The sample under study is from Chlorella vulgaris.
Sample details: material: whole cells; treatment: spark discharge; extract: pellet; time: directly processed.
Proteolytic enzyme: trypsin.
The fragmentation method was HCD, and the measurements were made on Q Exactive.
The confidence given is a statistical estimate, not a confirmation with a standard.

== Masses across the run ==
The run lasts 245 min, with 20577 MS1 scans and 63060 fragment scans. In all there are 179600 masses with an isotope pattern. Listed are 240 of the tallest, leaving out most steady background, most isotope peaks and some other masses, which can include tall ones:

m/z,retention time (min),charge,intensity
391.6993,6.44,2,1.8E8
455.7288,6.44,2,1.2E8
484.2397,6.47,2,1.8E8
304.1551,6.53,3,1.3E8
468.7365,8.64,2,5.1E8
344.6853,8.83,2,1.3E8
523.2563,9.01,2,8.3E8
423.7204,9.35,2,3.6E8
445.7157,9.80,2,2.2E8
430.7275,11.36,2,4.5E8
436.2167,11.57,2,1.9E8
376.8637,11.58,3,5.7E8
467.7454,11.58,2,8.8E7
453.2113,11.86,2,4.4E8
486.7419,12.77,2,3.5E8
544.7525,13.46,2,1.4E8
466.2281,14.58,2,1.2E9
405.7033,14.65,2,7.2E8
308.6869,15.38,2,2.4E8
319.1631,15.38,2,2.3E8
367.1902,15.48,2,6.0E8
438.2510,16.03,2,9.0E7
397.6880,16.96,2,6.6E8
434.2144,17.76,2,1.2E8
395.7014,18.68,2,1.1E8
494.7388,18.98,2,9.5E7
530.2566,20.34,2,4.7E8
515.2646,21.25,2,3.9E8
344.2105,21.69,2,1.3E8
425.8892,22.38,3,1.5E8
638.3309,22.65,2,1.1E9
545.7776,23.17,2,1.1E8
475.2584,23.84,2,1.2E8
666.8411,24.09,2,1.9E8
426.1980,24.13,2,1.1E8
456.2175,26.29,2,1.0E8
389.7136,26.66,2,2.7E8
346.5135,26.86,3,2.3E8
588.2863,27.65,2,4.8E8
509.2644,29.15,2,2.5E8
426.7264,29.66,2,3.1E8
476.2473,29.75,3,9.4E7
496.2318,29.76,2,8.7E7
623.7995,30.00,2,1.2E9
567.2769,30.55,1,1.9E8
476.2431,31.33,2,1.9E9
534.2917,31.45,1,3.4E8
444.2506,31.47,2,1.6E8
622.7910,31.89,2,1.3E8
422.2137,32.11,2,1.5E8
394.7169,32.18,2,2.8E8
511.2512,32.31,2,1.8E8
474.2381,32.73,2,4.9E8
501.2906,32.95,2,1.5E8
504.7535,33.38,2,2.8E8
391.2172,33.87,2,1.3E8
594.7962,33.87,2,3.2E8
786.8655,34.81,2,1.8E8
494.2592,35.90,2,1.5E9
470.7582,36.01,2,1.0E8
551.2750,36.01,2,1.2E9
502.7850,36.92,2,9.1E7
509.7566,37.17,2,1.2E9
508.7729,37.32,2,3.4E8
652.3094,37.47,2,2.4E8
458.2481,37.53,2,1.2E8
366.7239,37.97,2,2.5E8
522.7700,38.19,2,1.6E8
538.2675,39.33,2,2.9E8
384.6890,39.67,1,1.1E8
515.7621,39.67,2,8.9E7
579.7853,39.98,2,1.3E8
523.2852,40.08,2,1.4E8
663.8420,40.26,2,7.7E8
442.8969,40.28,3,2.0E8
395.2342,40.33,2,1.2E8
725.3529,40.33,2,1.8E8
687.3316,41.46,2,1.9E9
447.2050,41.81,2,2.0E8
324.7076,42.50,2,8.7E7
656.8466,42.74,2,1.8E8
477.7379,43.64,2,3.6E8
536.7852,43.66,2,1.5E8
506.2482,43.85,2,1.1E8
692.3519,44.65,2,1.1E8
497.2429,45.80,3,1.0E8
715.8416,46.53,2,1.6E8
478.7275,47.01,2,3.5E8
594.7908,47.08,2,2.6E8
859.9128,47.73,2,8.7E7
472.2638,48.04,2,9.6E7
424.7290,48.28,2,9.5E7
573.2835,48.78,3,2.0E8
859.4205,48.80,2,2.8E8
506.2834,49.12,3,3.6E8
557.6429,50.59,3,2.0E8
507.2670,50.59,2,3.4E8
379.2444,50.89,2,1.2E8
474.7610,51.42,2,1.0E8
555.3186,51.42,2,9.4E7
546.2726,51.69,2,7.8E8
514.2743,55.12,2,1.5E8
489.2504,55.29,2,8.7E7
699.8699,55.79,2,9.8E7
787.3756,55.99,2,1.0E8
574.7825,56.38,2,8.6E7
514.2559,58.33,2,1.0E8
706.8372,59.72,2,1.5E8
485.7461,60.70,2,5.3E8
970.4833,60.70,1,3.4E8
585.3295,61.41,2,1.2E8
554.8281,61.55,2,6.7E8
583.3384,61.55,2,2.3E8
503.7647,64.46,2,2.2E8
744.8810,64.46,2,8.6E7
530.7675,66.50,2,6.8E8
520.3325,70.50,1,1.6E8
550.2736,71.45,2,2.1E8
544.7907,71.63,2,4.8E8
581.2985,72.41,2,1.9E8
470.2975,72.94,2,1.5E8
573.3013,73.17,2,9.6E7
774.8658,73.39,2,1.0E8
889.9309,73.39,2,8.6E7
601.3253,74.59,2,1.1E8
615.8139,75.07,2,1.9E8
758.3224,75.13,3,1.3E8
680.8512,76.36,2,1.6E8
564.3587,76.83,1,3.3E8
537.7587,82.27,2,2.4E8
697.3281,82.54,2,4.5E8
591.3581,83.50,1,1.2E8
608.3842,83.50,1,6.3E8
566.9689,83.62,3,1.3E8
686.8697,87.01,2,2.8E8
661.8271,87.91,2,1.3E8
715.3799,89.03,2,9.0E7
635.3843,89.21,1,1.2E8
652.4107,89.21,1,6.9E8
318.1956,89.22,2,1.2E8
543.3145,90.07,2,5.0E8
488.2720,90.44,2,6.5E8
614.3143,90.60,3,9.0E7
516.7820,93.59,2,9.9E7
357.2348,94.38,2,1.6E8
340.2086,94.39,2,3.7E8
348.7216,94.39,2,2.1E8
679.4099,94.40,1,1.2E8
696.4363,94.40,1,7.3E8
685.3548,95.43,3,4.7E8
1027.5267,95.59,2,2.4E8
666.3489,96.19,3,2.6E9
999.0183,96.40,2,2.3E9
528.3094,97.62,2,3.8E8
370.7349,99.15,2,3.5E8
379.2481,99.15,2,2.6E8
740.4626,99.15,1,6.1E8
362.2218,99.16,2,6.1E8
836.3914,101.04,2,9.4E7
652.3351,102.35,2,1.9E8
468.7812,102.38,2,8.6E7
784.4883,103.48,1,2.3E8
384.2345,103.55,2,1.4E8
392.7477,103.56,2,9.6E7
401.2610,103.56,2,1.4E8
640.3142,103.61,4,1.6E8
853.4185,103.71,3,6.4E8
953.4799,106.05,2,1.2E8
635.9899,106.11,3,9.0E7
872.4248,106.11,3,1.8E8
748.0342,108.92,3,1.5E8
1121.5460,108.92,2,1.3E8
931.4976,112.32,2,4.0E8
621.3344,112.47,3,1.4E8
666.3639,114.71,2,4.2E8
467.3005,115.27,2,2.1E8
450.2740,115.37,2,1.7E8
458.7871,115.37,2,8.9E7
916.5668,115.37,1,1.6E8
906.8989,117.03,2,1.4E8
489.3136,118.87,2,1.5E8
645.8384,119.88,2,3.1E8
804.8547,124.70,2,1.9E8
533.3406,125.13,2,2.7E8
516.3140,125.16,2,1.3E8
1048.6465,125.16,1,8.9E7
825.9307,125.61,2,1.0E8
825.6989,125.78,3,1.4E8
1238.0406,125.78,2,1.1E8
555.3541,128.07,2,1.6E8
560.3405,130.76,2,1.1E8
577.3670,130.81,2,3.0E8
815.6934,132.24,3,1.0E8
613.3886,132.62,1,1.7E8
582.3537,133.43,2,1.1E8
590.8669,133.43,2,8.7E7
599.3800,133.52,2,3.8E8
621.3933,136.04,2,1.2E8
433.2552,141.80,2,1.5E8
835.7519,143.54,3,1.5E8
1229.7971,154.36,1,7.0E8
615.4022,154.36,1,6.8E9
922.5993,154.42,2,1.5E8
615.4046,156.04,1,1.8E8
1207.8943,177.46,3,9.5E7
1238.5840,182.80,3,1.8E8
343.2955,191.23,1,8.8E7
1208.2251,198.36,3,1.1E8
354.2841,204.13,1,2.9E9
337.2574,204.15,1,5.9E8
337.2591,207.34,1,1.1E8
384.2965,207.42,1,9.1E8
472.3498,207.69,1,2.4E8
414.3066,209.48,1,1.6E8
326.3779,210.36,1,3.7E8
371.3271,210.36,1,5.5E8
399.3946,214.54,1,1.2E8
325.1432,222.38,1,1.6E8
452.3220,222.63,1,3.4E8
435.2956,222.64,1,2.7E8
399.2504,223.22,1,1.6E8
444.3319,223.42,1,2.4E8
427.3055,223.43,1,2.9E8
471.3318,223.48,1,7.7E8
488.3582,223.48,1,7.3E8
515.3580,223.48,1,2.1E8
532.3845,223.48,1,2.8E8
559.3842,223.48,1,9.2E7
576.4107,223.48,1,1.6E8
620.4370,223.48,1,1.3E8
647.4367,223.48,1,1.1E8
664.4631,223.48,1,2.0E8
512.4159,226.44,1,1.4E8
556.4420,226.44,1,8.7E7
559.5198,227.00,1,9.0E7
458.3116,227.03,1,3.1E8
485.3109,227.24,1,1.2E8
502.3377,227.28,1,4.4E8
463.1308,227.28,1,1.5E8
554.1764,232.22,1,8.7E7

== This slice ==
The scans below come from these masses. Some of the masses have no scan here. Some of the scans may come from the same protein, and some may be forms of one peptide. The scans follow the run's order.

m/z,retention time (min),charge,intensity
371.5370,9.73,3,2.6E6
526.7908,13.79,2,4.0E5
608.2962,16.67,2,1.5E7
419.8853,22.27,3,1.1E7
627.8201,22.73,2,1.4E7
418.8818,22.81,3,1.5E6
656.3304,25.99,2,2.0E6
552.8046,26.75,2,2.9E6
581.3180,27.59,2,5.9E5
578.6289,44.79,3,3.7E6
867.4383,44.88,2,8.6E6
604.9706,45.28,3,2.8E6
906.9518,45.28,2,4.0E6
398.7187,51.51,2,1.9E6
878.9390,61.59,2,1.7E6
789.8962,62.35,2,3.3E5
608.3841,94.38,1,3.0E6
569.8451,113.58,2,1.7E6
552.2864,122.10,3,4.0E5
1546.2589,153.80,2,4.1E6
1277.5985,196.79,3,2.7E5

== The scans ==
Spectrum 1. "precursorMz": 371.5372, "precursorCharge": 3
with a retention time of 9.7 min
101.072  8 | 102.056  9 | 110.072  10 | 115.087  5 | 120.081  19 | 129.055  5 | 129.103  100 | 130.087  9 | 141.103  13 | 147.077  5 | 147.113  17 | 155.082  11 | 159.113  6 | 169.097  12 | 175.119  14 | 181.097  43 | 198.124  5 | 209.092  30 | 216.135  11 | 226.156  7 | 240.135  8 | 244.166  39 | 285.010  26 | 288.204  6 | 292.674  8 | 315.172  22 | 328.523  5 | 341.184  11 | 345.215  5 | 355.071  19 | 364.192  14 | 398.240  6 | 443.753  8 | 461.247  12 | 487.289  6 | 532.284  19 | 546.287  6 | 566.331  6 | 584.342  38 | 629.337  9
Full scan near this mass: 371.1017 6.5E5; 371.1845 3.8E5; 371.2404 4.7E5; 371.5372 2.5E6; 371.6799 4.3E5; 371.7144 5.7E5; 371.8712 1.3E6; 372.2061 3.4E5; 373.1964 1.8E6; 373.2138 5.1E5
Sequence: EPSSKPAATPK
Estimated probability: 99%
Next best: nothing close
Protein: isoamylase (D9Q98_001187, A0A9D4TZE6)
Peaks accounted for:
a1	102.056
y1-H2O	129.103
y1-NH3	130.087
y1	147.113
b2-H2O	209.092
y2-H2O	226.156
internal PAA	240.135
y2	244.166
y6 2+	292.674
y10 3+	328.523
internal PAAT	341.184
y3	345.215
y4-H2O	398.240
y9 2+	443.753
y5	487.289
y6-H2O	566.331
y6	584.342

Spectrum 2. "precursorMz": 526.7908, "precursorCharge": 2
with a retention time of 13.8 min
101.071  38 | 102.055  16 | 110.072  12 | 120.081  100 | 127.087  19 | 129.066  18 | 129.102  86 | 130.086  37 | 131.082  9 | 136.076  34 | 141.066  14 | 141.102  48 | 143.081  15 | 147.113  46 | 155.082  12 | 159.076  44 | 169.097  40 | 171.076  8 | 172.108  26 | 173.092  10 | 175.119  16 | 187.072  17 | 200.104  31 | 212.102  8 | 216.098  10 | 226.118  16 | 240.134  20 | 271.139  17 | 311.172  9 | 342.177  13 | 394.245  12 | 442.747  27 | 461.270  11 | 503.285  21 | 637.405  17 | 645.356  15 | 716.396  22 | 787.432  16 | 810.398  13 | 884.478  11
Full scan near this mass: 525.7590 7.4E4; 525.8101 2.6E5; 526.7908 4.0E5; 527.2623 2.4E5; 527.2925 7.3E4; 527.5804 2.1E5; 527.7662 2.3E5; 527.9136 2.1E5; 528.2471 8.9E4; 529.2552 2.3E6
Sequence: PAPAAAAPASTK
Estimated probability: 99%
Next best: nothing close
Protein: isoamylase (D9Q98_001187, A0A9D4TZE6)
Peaks accounted for:
y1-H2O	129.102
y1-NH3	130.086
a2	141.102
y1	147.113
b2	169.097
internal APA	240.134
internal APAA	311.172
y10 2+	442.747
y5	503.285
y7	645.356
y8	716.396
y9	787.432
y10	884.478

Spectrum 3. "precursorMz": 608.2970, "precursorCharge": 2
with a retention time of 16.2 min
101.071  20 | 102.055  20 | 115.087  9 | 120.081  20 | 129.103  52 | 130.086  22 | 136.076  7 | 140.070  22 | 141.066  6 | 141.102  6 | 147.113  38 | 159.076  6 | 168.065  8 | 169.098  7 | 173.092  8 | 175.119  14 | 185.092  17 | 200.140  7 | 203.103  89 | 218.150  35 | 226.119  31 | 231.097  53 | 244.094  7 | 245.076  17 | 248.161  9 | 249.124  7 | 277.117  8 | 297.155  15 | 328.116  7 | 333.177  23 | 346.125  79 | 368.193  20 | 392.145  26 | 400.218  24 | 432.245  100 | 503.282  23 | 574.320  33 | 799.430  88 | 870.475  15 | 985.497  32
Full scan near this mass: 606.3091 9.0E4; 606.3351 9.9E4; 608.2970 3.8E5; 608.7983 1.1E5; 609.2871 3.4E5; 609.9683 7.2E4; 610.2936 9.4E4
Sequence: TEDAPQAAPSTK
Estimated probability: 99%
Next best: nothing close
Protein: isoamylase (D9Q98_001187, A0A9D4TZE6)
Peaks accounted for:
Q immonium	101.071
E immonium	102.055
y1-H2O	129.103
y1-NH3	130.086
internal AP-CO	141.102
y1	147.113
internal AP	169.098
internal PS	185.092
a2	203.103
internal PQ	226.119
b2	231.097
internal ED	245.076
y2	248.161
internal APQ	297.155
b3-H2O	328.116
b3	346.125
internal APQA	368.193
y8 2+	400.218
y4	432.245
y5	503.282
y6	574.320
y8	799.430
y9	870.475
y10	985.497

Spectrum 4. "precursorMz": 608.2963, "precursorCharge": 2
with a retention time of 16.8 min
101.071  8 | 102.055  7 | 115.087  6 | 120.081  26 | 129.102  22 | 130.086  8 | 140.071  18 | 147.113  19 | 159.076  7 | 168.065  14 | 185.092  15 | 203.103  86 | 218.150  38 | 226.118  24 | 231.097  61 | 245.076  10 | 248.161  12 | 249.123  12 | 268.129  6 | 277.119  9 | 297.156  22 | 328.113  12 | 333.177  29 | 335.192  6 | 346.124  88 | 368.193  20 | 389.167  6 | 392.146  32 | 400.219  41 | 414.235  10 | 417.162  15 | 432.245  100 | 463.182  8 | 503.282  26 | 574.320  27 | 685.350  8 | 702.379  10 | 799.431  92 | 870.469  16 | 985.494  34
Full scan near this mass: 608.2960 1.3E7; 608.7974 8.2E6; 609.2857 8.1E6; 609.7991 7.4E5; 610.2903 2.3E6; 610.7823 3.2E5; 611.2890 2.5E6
The same precursor as scan 3. Recurring here: scan 3's y2, y4, y5, y6, y8, y8 2+, y9 and y10.
Sequence: TEDAPQAAPSTK
Estimated probability: 99%
Next best: nothing close
Protein: isoamylase (D9Q98_001187, A0A9D4TZE6)
Peaks accounted for:
Q immonium	101.071
E immonium	102.055
y1-H2O	129.102
y1-NH3	130.086
y1	147.113
internal PS	185.092
a2	203.103
internal PQ	226.118
b2	231.097
internal ED	245.076
y2	248.161
internal APQ	297.156
b3-H2O	328.113
y3	335.192
b3	346.124
internal APQA	368.193
a4	389.167
y8 2+	400.219
y4-H2O	414.235
b4	417.162
y4	432.245
y5	503.282
y6	574.320
y7-NH3	685.350
y7	702.379
y8	799.431
y9	870.469
y10	985.494

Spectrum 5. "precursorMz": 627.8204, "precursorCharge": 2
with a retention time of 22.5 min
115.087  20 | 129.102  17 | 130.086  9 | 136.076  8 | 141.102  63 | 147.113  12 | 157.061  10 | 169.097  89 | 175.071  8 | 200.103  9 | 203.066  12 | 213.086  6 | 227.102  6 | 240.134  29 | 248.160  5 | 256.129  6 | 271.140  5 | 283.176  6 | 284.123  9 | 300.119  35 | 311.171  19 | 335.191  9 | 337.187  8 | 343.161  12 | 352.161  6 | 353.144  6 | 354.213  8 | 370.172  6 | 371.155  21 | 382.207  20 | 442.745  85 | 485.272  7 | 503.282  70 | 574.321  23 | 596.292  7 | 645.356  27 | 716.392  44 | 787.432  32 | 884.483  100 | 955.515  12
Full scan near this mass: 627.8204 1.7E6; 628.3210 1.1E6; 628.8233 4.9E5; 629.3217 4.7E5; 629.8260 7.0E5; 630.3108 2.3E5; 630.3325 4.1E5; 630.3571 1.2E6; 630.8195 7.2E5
Against scan 2, this peptide measures about 202.06 Da heavier. The peaks in common include that scan's y1, y5, y7, y8, y9, y10 and y10 2+. Shifted by that mass: scan 2's b2 to 371.155 (b4 here).
Sequence: SDPAPAAAAPASTK
Estimated probability: 99%
Next best: nothing close
Protein: isoamylase (D9Q98_001187, A0A9D4TZE6)
Peaks accounted for:
y1-H2O	129.102
y1-NH3	130.086
internal PA-CO	141.102
y1	147.113
internal PA	169.097
a2	175.071
b2	203.066
internal DP	213.086
internal APA	240.134
y2	248.160
internal PAS	256.129
internal DPA	284.123
b3	300.119
internal APAA	311.171
y3	335.191
internal PAPA	337.187
a4	343.161
b4-H2O	353.144
b4	371.155
internal PAAAA	382.207
y10 2+	442.745
y5-H2O	485.272
y5	503.282
y6	574.321
y7	645.356
y8	716.392
y9	787.432
y10	884.483
y11	955.515

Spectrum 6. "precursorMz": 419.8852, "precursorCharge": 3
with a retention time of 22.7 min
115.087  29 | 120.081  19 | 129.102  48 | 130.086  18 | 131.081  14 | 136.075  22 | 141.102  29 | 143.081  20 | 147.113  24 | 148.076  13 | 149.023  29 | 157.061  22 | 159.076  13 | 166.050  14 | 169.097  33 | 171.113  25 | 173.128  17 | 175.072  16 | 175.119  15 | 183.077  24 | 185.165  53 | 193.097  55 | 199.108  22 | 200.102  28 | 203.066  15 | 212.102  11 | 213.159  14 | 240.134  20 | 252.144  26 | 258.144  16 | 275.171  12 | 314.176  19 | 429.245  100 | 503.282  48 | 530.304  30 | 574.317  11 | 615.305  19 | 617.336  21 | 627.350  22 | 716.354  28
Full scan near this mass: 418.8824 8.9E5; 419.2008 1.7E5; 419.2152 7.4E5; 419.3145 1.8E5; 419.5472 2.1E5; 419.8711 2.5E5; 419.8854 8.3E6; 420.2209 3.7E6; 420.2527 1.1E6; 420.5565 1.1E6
Sequence: SDPAPAAAAPASTK selected as M+3
Estimated probability: 80%
Next best: another sequence or form, probability 20%
Protein: isoamylase (D9Q98_001187, A0A9D4TZE6), if the peptide is right
Peaks accounted for:
y1-H2O	129.102
y1-NH3	130.086
y1	147.113
a2	175.072
b2	203.066
y5 2+	252.144
y7-H2O 2+	314.176
y5	503.282
y6	574.317
y7-H2O	627.350

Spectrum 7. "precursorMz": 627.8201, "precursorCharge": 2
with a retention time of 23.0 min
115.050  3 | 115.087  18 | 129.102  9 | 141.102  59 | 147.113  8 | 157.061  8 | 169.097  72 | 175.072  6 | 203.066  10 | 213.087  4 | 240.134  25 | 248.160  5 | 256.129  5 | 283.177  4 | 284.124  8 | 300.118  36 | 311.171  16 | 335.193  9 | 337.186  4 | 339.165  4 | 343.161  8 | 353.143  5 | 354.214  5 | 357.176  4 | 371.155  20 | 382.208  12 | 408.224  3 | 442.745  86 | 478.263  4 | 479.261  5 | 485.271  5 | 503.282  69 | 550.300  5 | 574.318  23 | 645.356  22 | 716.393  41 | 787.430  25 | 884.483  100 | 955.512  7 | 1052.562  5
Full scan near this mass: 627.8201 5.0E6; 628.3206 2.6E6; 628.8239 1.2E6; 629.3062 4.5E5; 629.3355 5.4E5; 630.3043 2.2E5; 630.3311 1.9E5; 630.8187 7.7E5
Same precursor as scan 5. The peaks in common include scan 5's y5, y6, y7, y8, y9, y10, y10 2+ and y11.
Sequence: SDPAPAAAAPASTK
Estimated probability: 99%
Next best: nothing close
Protein: isoamylase (D9Q98_001187, A0A9D4TZE6)
Peaks accounted for:
y1-H2O	129.102
internal PA-CO	141.102
y1	147.113
internal PA	169.097
a2	175.072
b2	203.066
internal DP	213.087
internal APA	240.134
y2	248.160
internal PAS	256.129
internal DPA	284.124
b3	300.118
internal APAA	311.171
y3	335.193
internal PAPA	337.186
a4	343.161
b4-H2O	353.143
internal PAST	357.176
b4	371.155
internal PAAAA	382.208
internal PAPAA	408.224
y10 2+	442.745
y11 2+	478.263
internal PAPAAA	479.261
y5-H2O	485.271
y5	503.282
y6	574.318
y7	645.356
y8	716.393
y9	787.430
y10	884.483
y11	955.512
y12	1052.562

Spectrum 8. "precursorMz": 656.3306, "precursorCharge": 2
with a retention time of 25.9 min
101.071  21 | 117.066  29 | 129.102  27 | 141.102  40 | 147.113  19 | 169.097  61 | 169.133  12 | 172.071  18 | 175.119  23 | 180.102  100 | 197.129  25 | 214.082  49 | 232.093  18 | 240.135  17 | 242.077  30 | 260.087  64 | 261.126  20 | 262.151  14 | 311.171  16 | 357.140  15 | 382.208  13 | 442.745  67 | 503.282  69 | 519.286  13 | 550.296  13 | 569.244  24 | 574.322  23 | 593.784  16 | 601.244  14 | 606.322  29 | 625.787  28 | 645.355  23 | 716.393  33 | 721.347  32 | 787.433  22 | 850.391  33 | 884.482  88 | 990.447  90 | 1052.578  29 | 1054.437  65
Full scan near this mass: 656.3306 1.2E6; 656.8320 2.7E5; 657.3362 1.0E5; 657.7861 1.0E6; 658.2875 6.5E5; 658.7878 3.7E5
Against scan 5, this peptide measures about 57.02 Da heavier. Recurring here: scan 5's y1, y5, y6, y7, y8, y9, y10 and y10 2+. Moved by the same mass: that scan's b2 to 260.087, b3 to 357.140.
Sequence: (+57.02)-SDPAPAAAAPASTK
Estimated probability: 60%
Next best: SD(+57.02)PAPAAAAPASTK, probability 10%; another sequence or form, probability 30%
Positional isomers that this scan does not fully resolve.
Protein: isoamylase (D9Q98_001187, A0A9D4TZE6), if the peptide is right
Peaks accounted for, taking the likeliest candidate:
a1	117.066
y1-H2O	129.102
y1	147.113
a2	232.093
internal APA	240.135
b2-H2O	242.077
b2	260.087
internal APAA	311.171
b3	357.140
internal PAAAA	382.208
y10 2+	442.745
y5	503.282
y6	574.322
y7	645.355
y8	716.393
y9	787.433
y10	884.482
y12	1052.578

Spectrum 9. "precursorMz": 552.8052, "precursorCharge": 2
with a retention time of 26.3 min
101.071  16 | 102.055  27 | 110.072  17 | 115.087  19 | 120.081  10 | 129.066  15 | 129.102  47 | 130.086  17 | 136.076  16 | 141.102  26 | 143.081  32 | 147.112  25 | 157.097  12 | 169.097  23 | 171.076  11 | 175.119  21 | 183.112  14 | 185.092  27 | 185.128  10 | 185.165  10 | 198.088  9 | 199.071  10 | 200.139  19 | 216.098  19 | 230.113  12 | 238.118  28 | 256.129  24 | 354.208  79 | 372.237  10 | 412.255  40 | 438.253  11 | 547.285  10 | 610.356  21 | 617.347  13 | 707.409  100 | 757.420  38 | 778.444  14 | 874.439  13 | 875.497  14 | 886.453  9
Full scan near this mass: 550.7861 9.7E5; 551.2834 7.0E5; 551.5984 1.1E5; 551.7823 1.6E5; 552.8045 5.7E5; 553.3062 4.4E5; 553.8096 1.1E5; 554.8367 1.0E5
Sequence: AASPAPPTPPAK
Estimated probability: 99%
Next best: nothing close
Protein: isoamylase (D9Q98_001187, A0A9D4TZE6)
Peaks accounted for:
a2	115.087
y1-H2O	129.102
y1-NH3	130.086
internal PA-CO	141.102
b2	143.081
y1	147.112
internal SP-CO	157.097
internal PA	169.097
internal SP	185.092
y2-H2O	200.139
b3	230.113
internal ASP-H2O	238.118
internal ASP	256.129
y7 2+	354.208
y4	412.255
y9 2+	438.253
y6	610.356
y7	707.409
y8	778.444
y9	875.497

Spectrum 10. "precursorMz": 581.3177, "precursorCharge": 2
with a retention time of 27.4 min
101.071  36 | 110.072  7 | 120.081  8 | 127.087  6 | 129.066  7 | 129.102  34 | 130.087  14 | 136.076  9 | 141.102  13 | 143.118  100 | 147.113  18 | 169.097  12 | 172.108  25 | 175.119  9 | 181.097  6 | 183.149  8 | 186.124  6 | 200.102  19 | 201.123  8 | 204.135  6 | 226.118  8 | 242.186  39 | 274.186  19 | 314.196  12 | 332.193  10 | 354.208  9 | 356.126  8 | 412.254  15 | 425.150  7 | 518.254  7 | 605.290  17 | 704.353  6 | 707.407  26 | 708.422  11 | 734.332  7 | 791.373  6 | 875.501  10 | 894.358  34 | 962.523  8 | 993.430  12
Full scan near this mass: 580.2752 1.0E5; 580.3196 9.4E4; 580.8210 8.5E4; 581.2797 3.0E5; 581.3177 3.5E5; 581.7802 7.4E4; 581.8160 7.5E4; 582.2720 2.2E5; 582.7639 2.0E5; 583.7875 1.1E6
Relative to scan 9, this peptide measures about 57.02 Da heavier. Shared peaks include scan 9's y1, y4, y7, y7 2+ and y9. Shifted by that mass: that scan's b2 to 200.102.
Sequence: (+57.02)-AASPAPPTPPAK
Estimated probability: 85%
Next best: another sequence or form, probability 15%
Protein: isoamylase (D9Q98_001187, A0A9D4TZE6)
Peaks accounted for:
a1	101.071
b1	129.066
y1-H2O	129.102
y1-NH3	130.087
y1	147.113
a2	172.108
b2	200.102
y2-NH3	201.123
y7 2+	354.208
y4	412.254
y7	707.407
y9	875.501
y10	962.523

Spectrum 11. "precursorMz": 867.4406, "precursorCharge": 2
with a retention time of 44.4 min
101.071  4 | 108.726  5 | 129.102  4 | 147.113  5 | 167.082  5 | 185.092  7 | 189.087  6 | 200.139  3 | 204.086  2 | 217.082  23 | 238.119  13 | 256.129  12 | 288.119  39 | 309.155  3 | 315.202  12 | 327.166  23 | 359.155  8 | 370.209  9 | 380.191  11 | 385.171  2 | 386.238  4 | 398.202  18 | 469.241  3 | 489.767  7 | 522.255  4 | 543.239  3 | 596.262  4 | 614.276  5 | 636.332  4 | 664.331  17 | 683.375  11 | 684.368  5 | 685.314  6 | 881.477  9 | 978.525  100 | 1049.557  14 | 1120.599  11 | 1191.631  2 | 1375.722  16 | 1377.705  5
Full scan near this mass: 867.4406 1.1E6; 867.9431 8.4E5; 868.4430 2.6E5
Sequence: SEAAPSAAAPPTPEAAPAK
Estimated probability: 99%
Next best: nothing close
Protein: isoamylase (D9Q98_001187, A0A9D4TZE6)
Peaks accounted for:
y1-H2O	129.102
y1	147.113
internal PS-H2O	167.082
internal PS	185.092
a2	189.087
y2-H2O	200.139
b2	217.082
internal APS-H2O	238.119
internal APS	256.129
b3	288.119
y3	315.202
internal AAPS	327.166
b4	359.155
y4	386.238
internal PSAAA	398.202
y10 2+	489.767
internal PPTPE	522.255
b6	543.239
b7-H2O	596.262
b7	614.276
y7	683.375
b8	685.314
y9	881.477
y10	978.525
y11	1049.557
y12	1120.599
y13	1191.631
y15	1375.722

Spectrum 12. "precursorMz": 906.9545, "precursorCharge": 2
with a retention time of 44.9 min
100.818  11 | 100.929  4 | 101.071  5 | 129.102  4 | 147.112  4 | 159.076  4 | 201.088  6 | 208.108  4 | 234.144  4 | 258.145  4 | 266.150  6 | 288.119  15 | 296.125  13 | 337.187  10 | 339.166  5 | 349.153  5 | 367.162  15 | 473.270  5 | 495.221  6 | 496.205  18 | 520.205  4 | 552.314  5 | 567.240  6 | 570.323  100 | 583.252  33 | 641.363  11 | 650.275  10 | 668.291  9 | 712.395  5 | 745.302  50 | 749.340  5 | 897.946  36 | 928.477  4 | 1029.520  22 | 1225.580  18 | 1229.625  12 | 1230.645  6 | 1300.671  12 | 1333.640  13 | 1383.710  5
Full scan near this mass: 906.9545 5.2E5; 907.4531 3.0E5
Sequence: QPSAEATVTTDAAPPAASK
Estimated probability: 99%
Next best: nothing close
Protein: isoamylase (D9Q98_001187, A0A9D4TZE6)
Peaks accounted for:
a1	101.071
y1-H2O	129.102
y1	147.112
internal SA	159.076
internal AE	201.088
b2-H2O	208.108
y2	234.144
internal APP	266.150
internal SAE	288.119
b3-NH3	296.125
internal AAPP	337.187
b4-NH3	367.162
y5	473.270
b5-H2O	495.221
b5-NH3	496.205
y6-H2O	552.314
b6-NH3	567.240
y6	570.323
y7	641.363
b7-NH3	668.291
y8	712.395
parent-H2O 2+	897.946
y10	928.477
y11	1029.520
y13	1229.625
y14	1300.671

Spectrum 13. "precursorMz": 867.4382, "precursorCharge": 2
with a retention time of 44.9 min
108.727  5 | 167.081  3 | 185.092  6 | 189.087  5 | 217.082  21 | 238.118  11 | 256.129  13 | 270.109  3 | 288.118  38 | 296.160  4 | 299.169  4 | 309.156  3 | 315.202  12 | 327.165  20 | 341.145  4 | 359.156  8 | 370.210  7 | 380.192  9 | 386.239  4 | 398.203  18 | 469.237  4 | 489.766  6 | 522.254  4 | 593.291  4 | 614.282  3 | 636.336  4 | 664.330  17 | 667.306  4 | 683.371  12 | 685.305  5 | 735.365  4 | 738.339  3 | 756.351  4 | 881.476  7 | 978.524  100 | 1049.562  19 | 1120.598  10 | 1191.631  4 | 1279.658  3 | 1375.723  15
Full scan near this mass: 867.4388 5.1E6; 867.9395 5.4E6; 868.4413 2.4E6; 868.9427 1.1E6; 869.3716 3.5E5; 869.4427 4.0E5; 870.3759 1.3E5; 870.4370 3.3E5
Same precursor as scan 11. Recurring here: scan 11's y7, y9, y10, y10 2+, y11, y12, y13 and y15.
Sequence: SEAAPSAAAPPTPEAAPAK
Estimated probability: 99%
Next best: nothing close
Protein: isoamylase (D9Q98_001187, A0A9D4TZE6)
Peaks accounted for:
internal PS-H2O	167.081
internal PS	185.092
a2	189.087
b2	217.082
internal APS-H2O	238.118
internal APS	256.129
b3-H2O	270.109
b3	288.118
internal PPT	296.160
y3	315.202
internal AAPS	327.165
b4-H2O	341.145
b4	359.156
y4	386.239
internal PSAAA	398.203
y10 2+	489.766
internal PPTPE	522.254
internal PPTPEA	593.291
b7	614.282
b8-H2O	667.306
y7	683.371
b9-H2O	738.339
b9	756.351
y9	881.476
y10	978.524
y11	1049.562
y12	1120.598
y13	1191.631
y15	1375.723

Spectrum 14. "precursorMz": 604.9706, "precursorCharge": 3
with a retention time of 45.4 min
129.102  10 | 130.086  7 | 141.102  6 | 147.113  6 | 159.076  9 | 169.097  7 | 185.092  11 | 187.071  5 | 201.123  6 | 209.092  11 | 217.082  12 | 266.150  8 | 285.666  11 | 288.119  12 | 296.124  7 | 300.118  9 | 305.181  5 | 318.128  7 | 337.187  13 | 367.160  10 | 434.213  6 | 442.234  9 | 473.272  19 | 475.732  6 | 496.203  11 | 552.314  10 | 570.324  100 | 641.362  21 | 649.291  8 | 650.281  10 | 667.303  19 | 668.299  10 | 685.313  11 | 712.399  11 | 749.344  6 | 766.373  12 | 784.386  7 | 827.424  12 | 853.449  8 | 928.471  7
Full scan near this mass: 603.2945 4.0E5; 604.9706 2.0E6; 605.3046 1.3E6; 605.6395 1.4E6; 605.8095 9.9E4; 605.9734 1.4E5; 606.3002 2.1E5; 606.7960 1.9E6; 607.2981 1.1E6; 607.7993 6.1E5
The same neutral mass as scan 12, at another charge and at about the same time. Shared peaks include that scan's y1, y5, y6, y7, y8 and y10.
Sequence: QPSAEATVTTDAAPPAASK
Estimated probability: 99%
Next best: nothing close
Protein: isoamylase (D9Q98_001187, A0A9D4TZE6)
Peaks accounted for:
y1-H2O	129.102
y1-NH3	130.086
internal AP-CO	141.102
y1	147.113
internal SA	159.076
internal AP	169.097
internal PS	185.092
internal DA	187.071
internal TV	201.123
b2-NH3	209.092
internal TD	217.082
internal APP	266.150
y6 2+	285.666
internal SAE	288.119
b3-NH3	296.124
internal TTD-H2O	300.118
y3	305.181
internal TTD	318.128
internal AAPP	337.187
b4-NH3	367.160
y5	473.272
b5-NH3	496.203
y6-H2O	552.314
y6	570.324
y7	641.362
b7-H2O	667.303
b7	685.313
y8	712.399
b8-H2O	766.373
b8	784.386
y9	827.424
y10	928.471

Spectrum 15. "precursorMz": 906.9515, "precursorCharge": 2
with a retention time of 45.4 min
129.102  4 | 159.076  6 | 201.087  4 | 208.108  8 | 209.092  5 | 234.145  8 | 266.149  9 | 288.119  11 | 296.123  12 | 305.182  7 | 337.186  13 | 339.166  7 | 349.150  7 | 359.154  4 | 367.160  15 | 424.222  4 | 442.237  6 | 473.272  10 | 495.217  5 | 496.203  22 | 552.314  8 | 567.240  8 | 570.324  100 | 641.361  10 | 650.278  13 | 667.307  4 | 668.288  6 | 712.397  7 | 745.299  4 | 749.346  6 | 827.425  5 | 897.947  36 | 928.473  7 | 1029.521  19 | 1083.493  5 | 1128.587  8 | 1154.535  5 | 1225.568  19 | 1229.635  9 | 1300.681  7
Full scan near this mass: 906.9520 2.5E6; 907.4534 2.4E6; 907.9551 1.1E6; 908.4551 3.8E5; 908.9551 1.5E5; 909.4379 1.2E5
Same neutral mass as scan 14, at another charge and at about the same time. The peaks in common include scan 14's y3, y5, y6, y7, y8, y9 and y10.
Sequence: QPSAEATVTTDAAPPAASK
Estimated probability: 99%
Next best: nothing close
Protein: isoamylase (D9Q98_001187, A0A9D4TZE6)
Peaks accounted for:
y1-H2O	129.102
internal SA	159.076
internal AE	201.087
b2-H2O	208.108
b2-NH3	209.092
y2	234.145
internal APP	266.149
internal SAE	288.119
b3-NH3	296.123
y3	305.182
internal AAPP	337.186
internal SAEA	359.154
b4-NH3	367.160
internal PPAAS	424.222
y5	473.272
b5-H2O	495.217
b5-NH3	496.203
y6-H2O	552.314
b6-NH3	567.240
y6	570.324
y7	641.361
b7-H2O	667.307
b7-NH3	668.288
y8	712.397
y9	827.425
parent-H2O 2+	897.947
y10	928.473
y11	1029.521
b11-H2O	1083.493
y12	1128.587
b12-H2O	1154.535
b13-H2O	1225.568
y13	1229.635
y14	1300.681

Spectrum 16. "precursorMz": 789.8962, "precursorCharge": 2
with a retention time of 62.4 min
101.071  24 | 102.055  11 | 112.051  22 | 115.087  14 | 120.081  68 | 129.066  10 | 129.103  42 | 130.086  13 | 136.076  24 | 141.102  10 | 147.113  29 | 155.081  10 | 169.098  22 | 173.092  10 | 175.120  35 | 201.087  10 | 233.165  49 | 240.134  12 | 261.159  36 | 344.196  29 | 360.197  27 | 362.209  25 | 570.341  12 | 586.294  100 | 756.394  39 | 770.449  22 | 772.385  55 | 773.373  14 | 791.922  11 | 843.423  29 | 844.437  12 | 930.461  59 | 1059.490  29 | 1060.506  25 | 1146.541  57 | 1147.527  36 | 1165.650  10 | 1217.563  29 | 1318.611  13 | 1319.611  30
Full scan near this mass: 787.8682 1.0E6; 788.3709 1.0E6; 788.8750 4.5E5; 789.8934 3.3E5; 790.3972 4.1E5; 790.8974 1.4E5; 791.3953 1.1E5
Sequence: LFTASESSGLPEGQR
Estimated probability: 90%
Next best: nothing close
Protein: isoamylase (D9Q98_001187, A0A9D4TZE6)
Peaks accounted for:
Q immonium	101.071
E immonium	102.055
F immonium	120.081
internal TA-H2O	155.081
internal TA	173.092
y1	175.120
a2	233.165
b2	261.159
b3-H2O	344.196
y3	360.197
b3	362.209
y5	586.294
y7	756.394
y8	843.423
y9	930.461
y10	1059.490
y11	1146.541
y12	1217.563
y13	1318.611

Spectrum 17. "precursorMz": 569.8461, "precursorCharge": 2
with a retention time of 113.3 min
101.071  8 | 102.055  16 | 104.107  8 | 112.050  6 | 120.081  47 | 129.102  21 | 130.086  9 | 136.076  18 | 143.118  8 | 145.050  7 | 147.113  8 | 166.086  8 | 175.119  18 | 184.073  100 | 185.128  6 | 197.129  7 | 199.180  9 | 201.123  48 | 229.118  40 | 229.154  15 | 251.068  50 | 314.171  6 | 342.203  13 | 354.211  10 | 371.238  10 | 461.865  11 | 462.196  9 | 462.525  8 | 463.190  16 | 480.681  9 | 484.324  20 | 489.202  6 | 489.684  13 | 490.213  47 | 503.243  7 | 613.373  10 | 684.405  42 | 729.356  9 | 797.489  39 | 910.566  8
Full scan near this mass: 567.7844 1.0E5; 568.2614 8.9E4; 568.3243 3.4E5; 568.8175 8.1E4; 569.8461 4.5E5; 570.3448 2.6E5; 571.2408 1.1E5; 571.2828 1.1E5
Sequence: DLIIAELPVR
Estimated probability: 99%
Next best: nothing close
Protein: isoamylase (D9Q98_001187, A0A9D4TZE6)
Peaks accounted for:
E immonium	102.055
y1	175.119
a2	201.123
b2	229.118
internal IAE	314.171
b3	342.203
y3-NH3	354.211
y3	371.238
y4	484.324
y5	613.373
y6	684.405
y7	797.489
y8	910.566

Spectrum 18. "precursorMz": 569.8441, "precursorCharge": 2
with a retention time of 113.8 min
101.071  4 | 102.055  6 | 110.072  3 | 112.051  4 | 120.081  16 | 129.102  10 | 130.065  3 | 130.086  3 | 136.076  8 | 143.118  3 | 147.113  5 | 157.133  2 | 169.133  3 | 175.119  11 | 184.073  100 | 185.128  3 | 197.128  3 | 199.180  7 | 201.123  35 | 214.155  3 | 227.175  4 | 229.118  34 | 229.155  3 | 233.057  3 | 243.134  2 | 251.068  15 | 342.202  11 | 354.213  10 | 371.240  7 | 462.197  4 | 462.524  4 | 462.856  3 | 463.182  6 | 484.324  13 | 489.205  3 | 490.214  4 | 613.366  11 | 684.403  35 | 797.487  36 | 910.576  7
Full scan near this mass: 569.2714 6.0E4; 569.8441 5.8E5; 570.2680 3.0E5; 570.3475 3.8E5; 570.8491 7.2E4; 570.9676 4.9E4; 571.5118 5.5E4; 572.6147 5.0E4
The same precursor as scan 17. Shared peaks include scan 17's b3, y1, y3, y4, y5, y6, y7 and y8.
Sequence: DLIIAELPVR
Estimated probability: 99%
Next best: nothing close
Protein: isoamylase (D9Q98_001187, A0A9D4TZE6)
Peaks accounted for:
E immonium	102.055
internal IA-CO	157.133
internal PV-CO	169.133
y1	175.119
internal IA	185.128
internal PV	197.128
internal LI-CO	199.180
a2	201.123
internal LI	227.175
b2	229.118
internal EL	243.134
b3	342.202
y3-NH3	354.213
y3	371.240
y4	484.324
y5	613.366
y6	684.403
y7	797.487
y8	910.576

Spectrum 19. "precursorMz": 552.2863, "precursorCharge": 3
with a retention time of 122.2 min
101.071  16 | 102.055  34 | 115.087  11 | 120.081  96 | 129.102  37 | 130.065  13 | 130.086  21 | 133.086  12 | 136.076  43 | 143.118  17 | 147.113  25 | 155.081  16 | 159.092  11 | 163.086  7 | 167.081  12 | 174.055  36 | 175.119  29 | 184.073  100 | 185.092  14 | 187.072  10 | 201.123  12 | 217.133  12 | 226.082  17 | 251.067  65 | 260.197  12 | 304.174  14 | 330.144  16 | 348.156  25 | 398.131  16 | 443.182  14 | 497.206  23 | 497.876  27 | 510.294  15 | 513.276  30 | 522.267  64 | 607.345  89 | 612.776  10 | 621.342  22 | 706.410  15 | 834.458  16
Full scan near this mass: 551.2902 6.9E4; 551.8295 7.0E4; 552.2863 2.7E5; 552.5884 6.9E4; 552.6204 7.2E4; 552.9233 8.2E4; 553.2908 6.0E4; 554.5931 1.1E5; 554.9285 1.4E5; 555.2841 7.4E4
Sequence: unassigned

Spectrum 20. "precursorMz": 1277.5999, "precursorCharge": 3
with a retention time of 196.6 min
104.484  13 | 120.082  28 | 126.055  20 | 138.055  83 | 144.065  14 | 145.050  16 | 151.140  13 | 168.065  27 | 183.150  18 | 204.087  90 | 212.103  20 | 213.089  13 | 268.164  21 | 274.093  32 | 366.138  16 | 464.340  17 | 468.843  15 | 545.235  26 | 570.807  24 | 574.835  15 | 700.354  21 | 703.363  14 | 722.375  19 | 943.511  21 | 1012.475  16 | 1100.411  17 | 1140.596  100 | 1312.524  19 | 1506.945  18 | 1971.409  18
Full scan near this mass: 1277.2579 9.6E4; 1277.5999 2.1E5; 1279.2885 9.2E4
Sequence: none found

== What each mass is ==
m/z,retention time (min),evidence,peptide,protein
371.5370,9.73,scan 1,EPSSKPAATPK,isoamylase (A0A9D4TZE6)
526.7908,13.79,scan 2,PAPAAAAPASTK,isoamylase (A0A9D4TZE6)
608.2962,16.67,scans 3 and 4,TEDAPQAAPSTK,isoamylase (A0A9D4TZE6)
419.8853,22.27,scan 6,SDPAPAAAAPASTK selected as M+3 (uncertain),"isoamylase (A0A9D4TZE6), if the peptide is right"
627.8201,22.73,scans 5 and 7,SDPAPAAAAPASTK,isoamylase (A0A9D4TZE6)
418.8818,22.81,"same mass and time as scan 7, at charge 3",SDPAPAAAAPASTK,isoamylase (A0A9D4TZE6)
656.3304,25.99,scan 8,(+57.02)-SDPAPAAAAPASTK (uncertain),"isoamylase (A0A9D4TZE6), if the peptide is right"
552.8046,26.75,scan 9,AASPAPPTPPAK,isoamylase (A0A9D4TZE6)
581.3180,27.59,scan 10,(+57.02)-AASPAPPTPPAK,isoamylase (A0A9D4TZE6)
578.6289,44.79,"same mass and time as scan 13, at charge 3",SEAAPSAAAPPTPEAAPAK,isoamylase (A0A9D4TZE6)
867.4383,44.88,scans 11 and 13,SEAAPSAAAPPTPEAAPAK,isoamylase (A0A9D4TZE6)
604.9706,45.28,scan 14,QPSAEATVTTDAAPPAASK,isoamylase (A0A9D4TZE6)
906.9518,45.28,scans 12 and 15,QPSAEATVTTDAAPPAASK,isoamylase (A0A9D4TZE6)
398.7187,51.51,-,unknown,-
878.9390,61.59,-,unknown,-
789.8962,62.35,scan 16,LFTASESSGLPEGQR,isoamylase (A0A9D4TZE6)
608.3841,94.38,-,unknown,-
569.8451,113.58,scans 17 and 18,DLIIAELPVR,isoamylase (A0A9D4TZE6)
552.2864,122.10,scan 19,unknown,-
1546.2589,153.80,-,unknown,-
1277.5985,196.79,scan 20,unknown,-

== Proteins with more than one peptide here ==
- Scans 1, 2, 3, 4, 5, 7, 9, 10, 11, 12, 13, 14, 15, 16, 17 and 18: 9 peptides of isoamylase (D9Q98_001187, A0A9D4TZE6). These scans cover residues 66-103, 109-120, 131-144, 155-165, 211-222 and 374-398 of its 908 residues. Scans 6 and 8 may belong here too.